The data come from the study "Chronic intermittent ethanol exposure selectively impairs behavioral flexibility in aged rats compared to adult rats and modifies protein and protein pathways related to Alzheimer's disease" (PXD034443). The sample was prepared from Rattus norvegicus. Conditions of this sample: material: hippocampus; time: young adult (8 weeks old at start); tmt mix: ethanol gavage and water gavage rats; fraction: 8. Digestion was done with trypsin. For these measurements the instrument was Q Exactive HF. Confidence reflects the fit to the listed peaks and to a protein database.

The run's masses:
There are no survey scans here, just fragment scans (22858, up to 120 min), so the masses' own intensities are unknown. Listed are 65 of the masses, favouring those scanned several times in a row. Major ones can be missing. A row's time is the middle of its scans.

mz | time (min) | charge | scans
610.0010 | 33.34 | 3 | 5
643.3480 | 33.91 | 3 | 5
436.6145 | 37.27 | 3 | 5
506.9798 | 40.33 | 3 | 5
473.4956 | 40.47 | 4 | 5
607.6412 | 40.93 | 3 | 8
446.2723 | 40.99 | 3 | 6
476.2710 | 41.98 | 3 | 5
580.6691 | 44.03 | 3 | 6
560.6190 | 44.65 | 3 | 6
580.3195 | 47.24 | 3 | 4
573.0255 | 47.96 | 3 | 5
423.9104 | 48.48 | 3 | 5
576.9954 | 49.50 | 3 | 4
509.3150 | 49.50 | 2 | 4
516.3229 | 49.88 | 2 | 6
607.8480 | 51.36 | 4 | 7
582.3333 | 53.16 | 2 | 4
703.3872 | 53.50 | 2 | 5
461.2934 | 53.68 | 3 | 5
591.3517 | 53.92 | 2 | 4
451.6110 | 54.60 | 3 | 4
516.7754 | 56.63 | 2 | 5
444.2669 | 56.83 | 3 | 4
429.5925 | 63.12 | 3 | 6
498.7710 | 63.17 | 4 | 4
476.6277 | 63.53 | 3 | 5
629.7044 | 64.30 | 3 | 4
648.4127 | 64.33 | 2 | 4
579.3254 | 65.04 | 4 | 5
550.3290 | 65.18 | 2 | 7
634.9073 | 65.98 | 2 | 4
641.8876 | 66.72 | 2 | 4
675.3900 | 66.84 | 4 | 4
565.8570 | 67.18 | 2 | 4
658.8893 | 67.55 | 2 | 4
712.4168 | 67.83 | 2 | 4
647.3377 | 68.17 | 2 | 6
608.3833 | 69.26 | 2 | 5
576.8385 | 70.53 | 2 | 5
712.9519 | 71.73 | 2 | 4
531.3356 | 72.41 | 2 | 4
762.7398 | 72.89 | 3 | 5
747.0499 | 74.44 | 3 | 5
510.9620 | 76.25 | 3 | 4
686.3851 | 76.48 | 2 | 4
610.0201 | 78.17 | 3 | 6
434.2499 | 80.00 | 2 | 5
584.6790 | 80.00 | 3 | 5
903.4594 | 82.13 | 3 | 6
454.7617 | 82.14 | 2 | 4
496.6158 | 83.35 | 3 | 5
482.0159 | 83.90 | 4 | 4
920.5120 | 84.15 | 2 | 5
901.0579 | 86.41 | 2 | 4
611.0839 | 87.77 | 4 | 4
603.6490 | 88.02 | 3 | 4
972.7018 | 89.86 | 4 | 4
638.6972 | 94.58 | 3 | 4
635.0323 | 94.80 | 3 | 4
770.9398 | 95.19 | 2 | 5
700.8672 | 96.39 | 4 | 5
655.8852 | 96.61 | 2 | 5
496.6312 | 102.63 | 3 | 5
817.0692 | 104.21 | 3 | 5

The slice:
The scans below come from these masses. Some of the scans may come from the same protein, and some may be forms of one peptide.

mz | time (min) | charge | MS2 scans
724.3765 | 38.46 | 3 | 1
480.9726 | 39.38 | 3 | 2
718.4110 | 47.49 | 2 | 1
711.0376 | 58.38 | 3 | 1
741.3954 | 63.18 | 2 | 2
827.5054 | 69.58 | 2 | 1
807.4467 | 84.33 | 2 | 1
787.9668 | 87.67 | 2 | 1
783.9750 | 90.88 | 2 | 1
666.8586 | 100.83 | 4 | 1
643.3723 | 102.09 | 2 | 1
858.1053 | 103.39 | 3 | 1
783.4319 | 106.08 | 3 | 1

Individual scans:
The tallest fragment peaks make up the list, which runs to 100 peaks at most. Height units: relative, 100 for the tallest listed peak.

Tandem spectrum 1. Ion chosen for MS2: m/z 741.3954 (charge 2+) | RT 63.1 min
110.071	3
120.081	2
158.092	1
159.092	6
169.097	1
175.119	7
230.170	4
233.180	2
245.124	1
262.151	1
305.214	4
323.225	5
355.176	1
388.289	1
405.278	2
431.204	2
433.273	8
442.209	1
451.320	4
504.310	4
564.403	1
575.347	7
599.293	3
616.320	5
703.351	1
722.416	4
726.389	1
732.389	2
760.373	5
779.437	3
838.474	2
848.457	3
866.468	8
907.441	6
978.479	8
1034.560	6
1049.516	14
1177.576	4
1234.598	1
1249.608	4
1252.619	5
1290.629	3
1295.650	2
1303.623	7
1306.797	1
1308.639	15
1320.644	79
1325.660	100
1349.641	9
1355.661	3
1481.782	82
Peak identities: y1 (175.119), y2 (262.151), y5 (616.320), y6 (703.351), y7 (760.373), y8 (907.441), y9 (978.479), y10 (1049.516), b1 (433.273), b2 (504.310), b3 (575.347), b4 (722.416), b5 (779.437), b6 (866.468), b8 (1034.560), y1-17 (158.092), y2-17 (245.124), y3-17 (431.204), y5-17 (599.293), b6-18 (848.457), a1 (405.278), a6 (838.474), precursor-18^2+ (732.389), precursor (1481.782), int PAW (355.176), int SPAW (442.209), immonium F (120.081), immonium W (159.092), tag ion (305.214)
Peptide: [TMTpro]-QAAFGSPAWSR (99%)
Source protein: Bridge-like lipid transfer protein family member 3A (Bltp3a, A0A8I5ZTR4)

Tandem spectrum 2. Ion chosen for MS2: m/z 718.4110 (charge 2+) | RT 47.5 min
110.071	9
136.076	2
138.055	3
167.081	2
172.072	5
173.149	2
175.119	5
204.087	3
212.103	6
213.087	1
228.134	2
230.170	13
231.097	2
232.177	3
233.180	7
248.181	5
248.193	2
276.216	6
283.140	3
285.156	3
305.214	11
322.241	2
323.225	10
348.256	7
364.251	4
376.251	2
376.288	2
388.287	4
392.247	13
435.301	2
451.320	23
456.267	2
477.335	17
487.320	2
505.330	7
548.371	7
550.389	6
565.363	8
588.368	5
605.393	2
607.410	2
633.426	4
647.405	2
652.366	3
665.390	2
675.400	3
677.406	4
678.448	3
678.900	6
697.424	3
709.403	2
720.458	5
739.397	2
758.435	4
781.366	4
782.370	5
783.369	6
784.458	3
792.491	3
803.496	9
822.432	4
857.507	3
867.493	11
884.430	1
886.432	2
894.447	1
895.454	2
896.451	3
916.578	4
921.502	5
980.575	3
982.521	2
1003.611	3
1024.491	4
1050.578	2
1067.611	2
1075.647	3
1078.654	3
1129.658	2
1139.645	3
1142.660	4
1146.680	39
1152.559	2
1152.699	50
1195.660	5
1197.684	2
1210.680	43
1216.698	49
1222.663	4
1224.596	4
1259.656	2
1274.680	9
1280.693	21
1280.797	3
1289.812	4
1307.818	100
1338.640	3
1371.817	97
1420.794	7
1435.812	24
Peak identities: y1 (451.320), y2 (550.389), y3 (697.424), y4 (784.458), b1 (392.247), b2 (505.330), b3 (652.366), b4 (739.397), b5 (886.432), y3-64 (633.426), y4-64 (720.458), y5-64 (867.493), y6-64 (980.575), b2-18 (487.320), b3-64 (588.368), b4-64 (675.400), b5-64 (822.432), b6-64 (921.502), a1 (364.251), a2 (477.335), precursor-18^2+ (709.403), precursor (1435.812), tag ion (305.214)
Peptide: [TMTpro]-SIM[Oxidation]SM[Oxidation]VK[TMTpro] (90%)
Source protein: Protein O-GlcNAcase (Oga, Q8VIJ5)

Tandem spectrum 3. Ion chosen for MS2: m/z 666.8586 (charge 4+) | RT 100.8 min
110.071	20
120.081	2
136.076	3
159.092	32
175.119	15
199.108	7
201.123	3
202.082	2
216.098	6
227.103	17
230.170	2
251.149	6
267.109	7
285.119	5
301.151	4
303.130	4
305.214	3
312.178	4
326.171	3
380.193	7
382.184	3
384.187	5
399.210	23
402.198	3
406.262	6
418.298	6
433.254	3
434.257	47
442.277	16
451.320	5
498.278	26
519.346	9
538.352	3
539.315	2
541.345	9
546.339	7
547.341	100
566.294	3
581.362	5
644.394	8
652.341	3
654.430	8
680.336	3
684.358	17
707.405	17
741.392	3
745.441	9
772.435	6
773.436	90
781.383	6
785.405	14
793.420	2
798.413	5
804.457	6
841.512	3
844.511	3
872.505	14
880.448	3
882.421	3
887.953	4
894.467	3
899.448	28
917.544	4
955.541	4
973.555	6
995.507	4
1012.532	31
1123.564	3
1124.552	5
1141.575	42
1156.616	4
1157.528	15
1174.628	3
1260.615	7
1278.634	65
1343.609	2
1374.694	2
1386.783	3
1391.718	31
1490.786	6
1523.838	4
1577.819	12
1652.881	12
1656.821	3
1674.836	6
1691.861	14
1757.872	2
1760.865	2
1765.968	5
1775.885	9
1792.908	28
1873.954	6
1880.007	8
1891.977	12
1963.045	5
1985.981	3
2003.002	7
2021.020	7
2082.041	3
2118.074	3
Peak identities: y1 (175.119), y2 (312.178), y3 (399.210), y4 (498.278), y5 (684.358), y6 (785.405), y7 (899.448), y8 (1012.532), y9 (1141.575), y10 (1278.634), y11 (1391.718), y12 (1490.786), y13 (1577.819), y14 (1691.861), y15 (1792.908), y16 (1891.977), y17 (2021.020), y18 (2118.074), b1 (434.257), b2 (547.341), b3 (644.394), b4 (773.436), b5 (872.505), b6 (973.555), b8 (1174.628), b10 (1386.783), b11 (1523.838), b12 (1652.881), b13 (1765.968), b14 (1880.007), y3-17 (382.184), y7-17 (882.421), y8-17 (995.507), y9-18 (1123.564), y9-17 (1124.552), y10-18 (1260.615), y11-17 (1374.694), y14-17 (1674.836), y15-17 (1775.885), y15-18^2+ (887.953), y16-18 (1873.954), y17-18 (2003.002), b6-18 (955.541), b8-18 (1156.616), b15-18 (1963.045), a1 (406.262), a2 (519.346), a4 (745.441), a5 (844.511), int PE-28 (199.108), int VT (201.123), int NS (202.082), int TN (216.098), int PE (227.103), int LH (251.149), int HE (267.109), int TNS-18 (285.119), int NSV (301.151), int TNS (303.130), int PEV (326.171), int LHE (380.193), int VTNS (402.198), immonium H (110.071), immonium W (159.092), tag ion (305.214)
Peptide: [TMTpro]-ELPEVTNSVLHEINTWVSHR (99%)
Source protein: Monoglyceride lipase (Mgll, Q8R431)

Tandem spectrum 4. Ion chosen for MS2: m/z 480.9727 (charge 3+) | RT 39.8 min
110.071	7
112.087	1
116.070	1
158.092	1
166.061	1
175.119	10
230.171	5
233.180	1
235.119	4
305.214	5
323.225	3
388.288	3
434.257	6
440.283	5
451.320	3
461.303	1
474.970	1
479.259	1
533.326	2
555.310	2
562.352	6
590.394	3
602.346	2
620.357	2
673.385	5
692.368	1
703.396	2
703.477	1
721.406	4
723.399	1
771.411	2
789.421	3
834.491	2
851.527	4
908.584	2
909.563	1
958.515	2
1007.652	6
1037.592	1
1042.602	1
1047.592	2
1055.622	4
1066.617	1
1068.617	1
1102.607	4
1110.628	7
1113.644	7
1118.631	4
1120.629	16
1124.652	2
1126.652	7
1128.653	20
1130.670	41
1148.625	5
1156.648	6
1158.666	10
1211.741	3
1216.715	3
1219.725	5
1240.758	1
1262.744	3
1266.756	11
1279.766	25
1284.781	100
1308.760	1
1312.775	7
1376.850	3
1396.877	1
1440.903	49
Peak identities: y1 (175.119), y5 (908.584), y6 (1007.652), b1 (434.257), b2 (533.326), b3 (620.357), b4 (721.406), b5 (834.491), y1-17 (158.092), y2-17 (590.394), y3-17 (703.477), b3-18 (602.346), b4-18 (703.396), precursor-18^3+ (474.970), precursor (1440.903), immonium R-17 (112.087), tag ion (305.214)
Peptide: [TMTpro]-EVSTLK[TMTpro]R (90%)
Source protein: Protein O-GlcNAcase (Oga, Q8VIJ5)

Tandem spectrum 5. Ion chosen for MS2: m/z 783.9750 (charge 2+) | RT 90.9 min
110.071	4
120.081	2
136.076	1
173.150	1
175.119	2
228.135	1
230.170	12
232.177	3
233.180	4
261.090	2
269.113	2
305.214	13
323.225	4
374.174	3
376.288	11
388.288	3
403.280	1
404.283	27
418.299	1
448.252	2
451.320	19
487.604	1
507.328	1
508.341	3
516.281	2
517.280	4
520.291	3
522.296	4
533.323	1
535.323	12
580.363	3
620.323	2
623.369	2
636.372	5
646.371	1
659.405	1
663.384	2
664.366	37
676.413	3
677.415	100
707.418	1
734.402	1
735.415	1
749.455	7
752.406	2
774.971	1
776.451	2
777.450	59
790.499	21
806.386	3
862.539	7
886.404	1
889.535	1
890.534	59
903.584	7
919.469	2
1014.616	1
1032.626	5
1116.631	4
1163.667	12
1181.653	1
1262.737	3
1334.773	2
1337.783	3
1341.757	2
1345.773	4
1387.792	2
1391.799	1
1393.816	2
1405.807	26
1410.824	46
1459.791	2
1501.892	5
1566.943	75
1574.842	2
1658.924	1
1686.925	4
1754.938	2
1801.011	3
Peak identities: y1 (451.320), y2 (580.363), y3 (677.415), y4 (790.499), y5 (903.584), y6 (1032.626), y7 (1163.667), b1 (404.283), b2 (535.323), b3 (664.366), b4 (777.450), b5 (890.534), b7 (1116.631), y3-18 (659.405), y6-18 (1014.616), a1 (376.288), a2 (507.328), a3 (636.372), a4 (749.455), a5 (862.539), precursor-18^2+ (774.971), precursor (1566.943), int ME (261.090), int MEL (374.174), tag ion (305.214)
Peptide: [TMTpro]-VMELLPEK[TMTpro] (99%)
Source protein: Rab3 GTPase-activating protein non-catalytic subunit (Rab3gap2, Q5U1Z0)

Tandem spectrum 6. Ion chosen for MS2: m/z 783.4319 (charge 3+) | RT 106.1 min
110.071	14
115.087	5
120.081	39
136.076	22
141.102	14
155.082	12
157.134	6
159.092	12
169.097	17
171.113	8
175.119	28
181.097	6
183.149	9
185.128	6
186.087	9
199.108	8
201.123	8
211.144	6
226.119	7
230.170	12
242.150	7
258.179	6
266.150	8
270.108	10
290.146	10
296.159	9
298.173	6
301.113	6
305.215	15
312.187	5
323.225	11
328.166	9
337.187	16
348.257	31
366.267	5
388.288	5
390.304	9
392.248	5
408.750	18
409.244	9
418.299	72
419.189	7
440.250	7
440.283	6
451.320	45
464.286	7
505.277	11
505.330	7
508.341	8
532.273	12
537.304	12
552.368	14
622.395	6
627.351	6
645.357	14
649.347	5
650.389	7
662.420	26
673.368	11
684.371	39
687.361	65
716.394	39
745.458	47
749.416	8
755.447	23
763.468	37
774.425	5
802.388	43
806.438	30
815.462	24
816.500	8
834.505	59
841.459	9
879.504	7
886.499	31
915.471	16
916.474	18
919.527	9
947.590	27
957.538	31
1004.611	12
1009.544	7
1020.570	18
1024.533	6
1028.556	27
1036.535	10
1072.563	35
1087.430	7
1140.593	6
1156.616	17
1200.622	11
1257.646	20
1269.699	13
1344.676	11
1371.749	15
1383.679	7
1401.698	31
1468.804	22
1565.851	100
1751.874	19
Peak identities: y1 (175.119), y2 (290.146), y3 (419.189), y4 (532.273), y5 (645.357), y6 (716.394), y7 (815.462), y8 (886.499), y9 (957.538), y10 (1072.563), y11 (1200.622), y12 (1257.646), y13 (1344.676), y14 (1401.698), b1 (418.299), b3 (662.420), b4 (763.468), b5 (834.505), b6 (947.590), b7 (1004.611), y5-18 (627.351), y14-18 (1383.679), b4-18 (745.458), b5-18 (816.500), a1 (390.304), int ALG (242.150), int GQD (301.113), immonium F (120.081), tag ion (305.215)
Peptide: [TMTpro]-LPFTALGSGQDAAVALLEDR (99%)
Source protein: Proteasome subunit beta type-10 (Psmb10, Q4KM35)

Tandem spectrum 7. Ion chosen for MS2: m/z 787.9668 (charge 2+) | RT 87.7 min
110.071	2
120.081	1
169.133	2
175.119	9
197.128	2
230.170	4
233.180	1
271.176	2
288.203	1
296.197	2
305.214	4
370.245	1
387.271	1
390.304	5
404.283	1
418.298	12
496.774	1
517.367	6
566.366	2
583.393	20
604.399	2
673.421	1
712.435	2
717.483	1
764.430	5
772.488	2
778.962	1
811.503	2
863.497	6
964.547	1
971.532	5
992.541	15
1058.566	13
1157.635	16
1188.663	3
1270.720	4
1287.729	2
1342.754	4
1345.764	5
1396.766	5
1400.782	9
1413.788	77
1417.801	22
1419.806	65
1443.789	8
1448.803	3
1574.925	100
Peak identities: y1 (175.119), y2 (288.203), y3 (387.271), y5 (583.393), y6 (712.435), y7 (811.503), y8 (971.532), y9 (1058.566), y10 (1157.635), b1 (418.298), b2 (517.367), b3 (604.399), b4 (764.430), b5 (863.497), b6 (992.541), b8 (1188.663), b9 (1287.729), y2-17 (271.176), y3-17 (370.245), y5-17 (566.366), a1 (390.304), a6 (964.547), precursor-18^2+ (778.962), precursor (1574.925), int PVV (296.197), tag ion (305.214)
Peptide: [TMTpro]-LVSC[Carbamidomethyl]VEPVVLR (99%)
Source protein: Protein phosphatase 6, regulatory subunit 2 (Ppp6r2, A0A0G2JV49)

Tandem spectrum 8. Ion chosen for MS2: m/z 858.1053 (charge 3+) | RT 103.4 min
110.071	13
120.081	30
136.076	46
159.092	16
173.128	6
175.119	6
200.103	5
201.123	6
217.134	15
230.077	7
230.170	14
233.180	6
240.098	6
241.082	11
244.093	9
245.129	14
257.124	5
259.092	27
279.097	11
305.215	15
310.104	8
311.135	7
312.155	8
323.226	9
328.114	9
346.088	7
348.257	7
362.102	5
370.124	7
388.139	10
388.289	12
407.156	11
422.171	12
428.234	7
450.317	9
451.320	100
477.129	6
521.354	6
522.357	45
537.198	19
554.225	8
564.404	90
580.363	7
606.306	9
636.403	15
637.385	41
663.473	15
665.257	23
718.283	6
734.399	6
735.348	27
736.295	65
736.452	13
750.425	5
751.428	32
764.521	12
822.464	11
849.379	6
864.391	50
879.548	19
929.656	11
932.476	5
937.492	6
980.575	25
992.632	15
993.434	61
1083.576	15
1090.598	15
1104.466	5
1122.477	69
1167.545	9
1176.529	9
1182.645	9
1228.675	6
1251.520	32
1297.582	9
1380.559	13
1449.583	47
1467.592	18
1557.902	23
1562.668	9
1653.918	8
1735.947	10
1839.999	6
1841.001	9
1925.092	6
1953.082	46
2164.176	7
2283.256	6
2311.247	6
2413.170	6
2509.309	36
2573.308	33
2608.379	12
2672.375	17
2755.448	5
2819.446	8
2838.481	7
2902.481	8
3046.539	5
Peak identities: y1 (451.320), y2 (564.404), y3 (663.473), y4 (764.521), y5 (879.548), y6 (992.632), b3 (606.306), b4 (735.348), b5 (864.391), b6 (993.434), b7 (1122.477), b8 (1251.520), b9 (1380.559), b10 (1467.592), b7-18 (1104.466), b10-18 (1449.583), b11-18 (1562.668), tag ion (305.215)
Peptide: [TMTpro]-GDEEEEEEESILDTVLK[TMTpro] (99%)
Source protein: Complexin-2 (Cplx2, P84087)

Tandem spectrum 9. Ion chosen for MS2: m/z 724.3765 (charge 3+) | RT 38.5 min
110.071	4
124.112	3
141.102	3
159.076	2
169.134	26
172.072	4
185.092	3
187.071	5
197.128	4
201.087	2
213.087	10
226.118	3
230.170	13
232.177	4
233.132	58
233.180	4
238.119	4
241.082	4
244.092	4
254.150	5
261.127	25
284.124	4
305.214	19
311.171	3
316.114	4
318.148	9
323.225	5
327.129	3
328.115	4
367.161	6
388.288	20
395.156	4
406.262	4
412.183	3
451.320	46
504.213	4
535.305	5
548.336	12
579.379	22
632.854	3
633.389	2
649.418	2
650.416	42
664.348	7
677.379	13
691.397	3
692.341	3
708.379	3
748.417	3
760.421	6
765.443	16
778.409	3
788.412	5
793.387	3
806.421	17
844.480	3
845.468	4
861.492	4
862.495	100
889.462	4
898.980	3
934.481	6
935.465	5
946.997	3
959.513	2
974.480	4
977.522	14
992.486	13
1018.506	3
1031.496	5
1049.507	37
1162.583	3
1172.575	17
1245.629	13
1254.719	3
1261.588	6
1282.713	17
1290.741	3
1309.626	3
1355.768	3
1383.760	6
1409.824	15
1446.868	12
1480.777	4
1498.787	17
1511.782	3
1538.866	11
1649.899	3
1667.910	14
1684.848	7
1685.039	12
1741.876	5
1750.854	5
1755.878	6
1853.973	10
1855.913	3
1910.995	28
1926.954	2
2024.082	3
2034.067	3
Peak identities: y1 (451.320), y2 (579.379), y3 (650.416), y4 (765.443), y5 (862.495), y6 (977.522), y7 (1409.824), y8 (1538.866), y9 (1667.910), y10^2+ (898.980), y11 (1853.973), y12 (1910.995), y13 (2024.082), b2 (261.127), b3 (318.148), b5 (504.213), b9 (1309.626), y3-17 (633.389), y4-17 (748.417), y5-18 (844.480), y5-17 (845.468), y6-18 (959.513), y9-18 (1649.899), y12-18^2+ (946.997), b2-64 (197.128), b3-64 (254.150), b4-64 (311.171), b9-64 (1245.629), a2 (233.132), int GE-28 (159.076), int DP-28 (185.092), int GE (187.071), int DP (213.087), int GGE (244.092), int PDA (284.124), int GEE (316.114), int DPD (328.115), int PDAQ (412.183), int K[TMTpro]D (548.336), int EK[TMTpro]D (677.379), int EEK[TMTpro] (691.397), int K[TMTpro]DPD (760.421), int EEK[TMTpro]D (806.421), tag ion (305.214)
Peptide: M[Oxidation]LGGEEEK[TMTpro]DPDAQK[TMTpro] (99%)
Source protein: Complexin-2 (Cplx2, P84087)

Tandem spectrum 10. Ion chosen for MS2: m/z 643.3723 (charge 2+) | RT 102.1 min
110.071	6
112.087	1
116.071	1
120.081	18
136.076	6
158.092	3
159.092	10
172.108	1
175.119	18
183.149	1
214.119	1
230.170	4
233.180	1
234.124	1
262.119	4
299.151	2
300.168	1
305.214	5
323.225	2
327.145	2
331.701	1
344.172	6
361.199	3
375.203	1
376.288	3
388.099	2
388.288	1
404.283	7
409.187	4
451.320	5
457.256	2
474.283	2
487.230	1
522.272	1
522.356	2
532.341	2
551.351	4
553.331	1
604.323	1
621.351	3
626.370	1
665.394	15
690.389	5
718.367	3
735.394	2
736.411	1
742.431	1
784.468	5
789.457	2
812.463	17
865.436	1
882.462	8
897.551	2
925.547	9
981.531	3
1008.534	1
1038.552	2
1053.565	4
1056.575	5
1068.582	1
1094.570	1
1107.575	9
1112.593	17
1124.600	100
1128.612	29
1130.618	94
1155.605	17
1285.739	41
Peak identities: y1 (175.119), y2 (361.199), y3 (474.283), y4 (621.351), y5 (735.394), y6 (882.462), b1 (404.283), b2 (551.351), b3 (665.394), b4 (812.463), b5 (925.547), y1-17 (158.092), y2-17 (344.172), y3-17 (457.256), y4-17 (604.323), y5-17 (718.367), y6-17 (865.436), a1 (376.288), a4 (784.468), a5 (897.551), precursor (1285.739), int NFL (375.203), int FNF (409.187), int FNFL (522.272), immonium R-17 (112.087), immonium F (120.081), immonium W (159.092), tag ion (305.214)
Peptide: [TMTpro]-VFNFLWR (99%)
Source protein: Tubulin gamma complex component 3 (Tubgcp3, A0A8I6GLP6)

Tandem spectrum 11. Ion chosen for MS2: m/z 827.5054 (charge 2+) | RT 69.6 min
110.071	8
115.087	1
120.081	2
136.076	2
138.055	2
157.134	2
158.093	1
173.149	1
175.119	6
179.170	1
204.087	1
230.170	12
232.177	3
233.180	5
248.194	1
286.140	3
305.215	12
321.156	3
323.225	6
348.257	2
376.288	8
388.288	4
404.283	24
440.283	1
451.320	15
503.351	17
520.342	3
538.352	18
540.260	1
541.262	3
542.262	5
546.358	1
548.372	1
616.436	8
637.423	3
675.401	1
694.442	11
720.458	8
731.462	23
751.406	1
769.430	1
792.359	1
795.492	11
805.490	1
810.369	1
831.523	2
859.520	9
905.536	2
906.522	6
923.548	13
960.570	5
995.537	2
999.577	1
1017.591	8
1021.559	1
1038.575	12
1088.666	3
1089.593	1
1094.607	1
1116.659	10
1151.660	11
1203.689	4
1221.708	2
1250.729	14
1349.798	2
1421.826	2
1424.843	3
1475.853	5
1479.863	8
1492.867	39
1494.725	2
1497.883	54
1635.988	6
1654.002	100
Peak identities: y1 (451.320), y2 (538.352), y3 (637.423), y4 (694.442), y5 (795.492), y6 (923.548), y7 (1038.575), y8 (1151.660), y9 (1250.729), b1 (404.283), b2 (503.351), b3 (616.436), b4 (731.462), b5 (859.520), b6 (960.570), b7 (1017.591), b8 (1116.659), b9 (1203.689), y2-18 (520.342), y6-18 (905.536), y6-17 (906.522), b7-18 (999.577), a1 (376.288), a5 (831.523), a8 (1088.666), precursor (1654.002), tag ion (305.215)
Peptide: [TMTpro]-VVLDQTGVSK[TMTpro] (99%)
Source protein: tRNA selenocysteine 1-associated protein 1 (Trnau1ap, Q9QZI7)

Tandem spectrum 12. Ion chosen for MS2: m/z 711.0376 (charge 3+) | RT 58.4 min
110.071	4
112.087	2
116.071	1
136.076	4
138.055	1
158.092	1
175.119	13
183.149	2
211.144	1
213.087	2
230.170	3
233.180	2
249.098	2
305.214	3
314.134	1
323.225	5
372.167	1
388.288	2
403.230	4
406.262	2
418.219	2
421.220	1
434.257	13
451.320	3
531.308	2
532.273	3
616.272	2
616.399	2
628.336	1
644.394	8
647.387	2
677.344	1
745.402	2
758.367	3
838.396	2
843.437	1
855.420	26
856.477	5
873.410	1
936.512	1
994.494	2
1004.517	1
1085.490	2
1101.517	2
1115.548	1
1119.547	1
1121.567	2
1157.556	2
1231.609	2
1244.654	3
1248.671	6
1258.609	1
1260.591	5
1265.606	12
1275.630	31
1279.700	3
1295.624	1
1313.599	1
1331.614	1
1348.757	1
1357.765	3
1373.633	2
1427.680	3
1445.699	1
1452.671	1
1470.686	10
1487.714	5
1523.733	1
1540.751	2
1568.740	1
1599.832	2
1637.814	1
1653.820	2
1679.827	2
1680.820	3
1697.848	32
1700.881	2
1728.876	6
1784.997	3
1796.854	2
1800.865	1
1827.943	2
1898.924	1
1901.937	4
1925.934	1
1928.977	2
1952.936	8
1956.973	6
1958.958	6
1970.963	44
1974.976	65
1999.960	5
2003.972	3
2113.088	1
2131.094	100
Peak identities: y1 (175.119), y3 (403.230), y4 (532.273), y6 (758.367), y7 (855.420), y10 (1275.630), y12 (1487.714), y14 (1697.848), b1 (434.257), b2 (531.308), b3 (644.394), b5 (856.477), b11 (1599.832), b12 (1728.876), b13 (1827.943), b14 (1956.973), y1-17 (158.092), y7-17 (838.396), y8-17 (994.494), y9-17 (1157.556), y10-17 (1258.609), y11-17 (1373.633), y12-17 (1470.686), y14-18 (1679.827), y14-17 (1680.820), a1 (406.262), a3 (616.399), a12 (1700.881), precursor (2131.094), int PDT (314.134), int TYR (421.220), immonium R-17 (112.087), immonium Y (136.076), tag ion (305.214)
Peptide: [TMTpro]-EPLPDTYRPPEEVER (99%)
Source protein: Opalin (Opalin, A0ABK0LHC2)

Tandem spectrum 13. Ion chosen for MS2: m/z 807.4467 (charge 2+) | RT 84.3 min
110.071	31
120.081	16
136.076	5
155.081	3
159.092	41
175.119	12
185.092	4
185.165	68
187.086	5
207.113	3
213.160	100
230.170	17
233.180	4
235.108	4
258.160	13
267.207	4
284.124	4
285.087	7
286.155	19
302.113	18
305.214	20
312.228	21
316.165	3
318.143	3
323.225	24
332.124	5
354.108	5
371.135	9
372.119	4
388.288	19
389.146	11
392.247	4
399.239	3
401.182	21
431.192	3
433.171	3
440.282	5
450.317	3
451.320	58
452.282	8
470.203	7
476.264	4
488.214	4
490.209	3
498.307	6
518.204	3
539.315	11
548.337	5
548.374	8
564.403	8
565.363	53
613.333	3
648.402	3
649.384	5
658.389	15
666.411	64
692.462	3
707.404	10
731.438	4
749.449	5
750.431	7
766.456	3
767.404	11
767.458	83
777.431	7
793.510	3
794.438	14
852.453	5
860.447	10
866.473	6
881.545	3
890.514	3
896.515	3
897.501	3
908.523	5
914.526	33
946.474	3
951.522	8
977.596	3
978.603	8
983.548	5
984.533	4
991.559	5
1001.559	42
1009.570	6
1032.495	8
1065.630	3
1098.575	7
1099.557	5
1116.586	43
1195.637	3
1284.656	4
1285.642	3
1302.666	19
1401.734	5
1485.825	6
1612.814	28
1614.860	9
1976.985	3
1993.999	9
Peak identities: y1 (451.320), y2 (565.363), y3 (666.411), y4 (767.458), y5 (914.526), y6 (1001.559), y7 (1116.586), y8 (1302.666), y9 (1401.734), b2 (213.160), b3 (312.228), b4 (498.307), b5 (613.333), y2-17 (548.337), y3-18 (648.402), y3-17 (649.384), y4-18 (749.449), y4-17 (750.431), y5-18 (896.515), y5-17 (897.501), y6-18 (983.548), y6-17 (984.533), y7-18 (1098.575), y7-17 (1099.557), y8-18 (1284.656), y8-17 (1285.642), a2 (185.165), int SF-28 (207.113), int SF (235.108), int VW-28 (258.160), int VW (286.155), int WD (302.113), int WDS-18 (371.135), int WDS (389.146), int IVW (399.239), int VWD (401.182), int VWDS (488.214), immonium F (120.081), immonium W (159.092), tag ion (305.214)
Peptide: VIVWDSFTTNK[TMTpro] (99%)
Source protein: Guanine nucleotide-binding protein subunit beta-5 (Gnb5, P62882)

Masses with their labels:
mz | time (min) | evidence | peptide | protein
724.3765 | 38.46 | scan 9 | M[Oxidation]LGGEEEK[TMTpro]DPDAQK[TMTpro] | Cplx2
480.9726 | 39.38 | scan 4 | [TMTpro]-EVSTLK[TMTpro]R | Oga
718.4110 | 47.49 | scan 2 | [TMTpro]-SIM[Oxidation]SM[Oxidation]VK[TMTpro] | Oga
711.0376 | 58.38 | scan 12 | [TMTpro]-EPLPDTYRPPEEVER | Opalin
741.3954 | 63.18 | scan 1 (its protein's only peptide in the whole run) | [TMTpro]-QAAFGSPAWSR | Bltp3a (rests on one peptide)
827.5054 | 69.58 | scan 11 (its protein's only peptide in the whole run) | [TMTpro]-VVLDQTGVSK[TMTpro] | Trnau1ap (rests on one peptide)
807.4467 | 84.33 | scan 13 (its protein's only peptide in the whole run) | VIVWDSFTTNK[TMTpro] | Gnb5 (rests on one peptide)
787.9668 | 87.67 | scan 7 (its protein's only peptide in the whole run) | [TMTpro]-LVSC[Carbamidomethyl]VEPVVLR | Ppp6r2 (rests on one peptide)
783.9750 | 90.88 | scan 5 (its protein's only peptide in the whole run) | [TMTpro]-VMELLPEK[TMTpro] | Rab3gap2 (rests on one peptide)
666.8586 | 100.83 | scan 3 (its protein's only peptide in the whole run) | [TMTpro]-ELPEVTNSVLHEINTWVSHR | Mgll (rests on one peptide)
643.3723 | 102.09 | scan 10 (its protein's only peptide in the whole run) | [TMTpro]-VFNFLWR | Tubgcp3 (rests on one peptide)
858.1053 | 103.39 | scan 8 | [TMTpro]-GDEEEEEEESILDTVLK[TMTpro] | Cplx2
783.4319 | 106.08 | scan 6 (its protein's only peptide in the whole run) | [TMTpro]-LPFTALGSGQDAAVALLEDR | Psmb10 (rests on one peptide)

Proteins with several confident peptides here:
- Scans 2 and 4: 2 peptides of Protein O-GlcNAcase (Oga, Q8VIJ5). These scans cover residues 150-156 and 649-655 of its 916 residues.
- Scans 8 and 9: 2 peptides of Complexin-2 (Cplx2, P84087). These scans cover residues 19-32 and 106-122 of its 134 residues.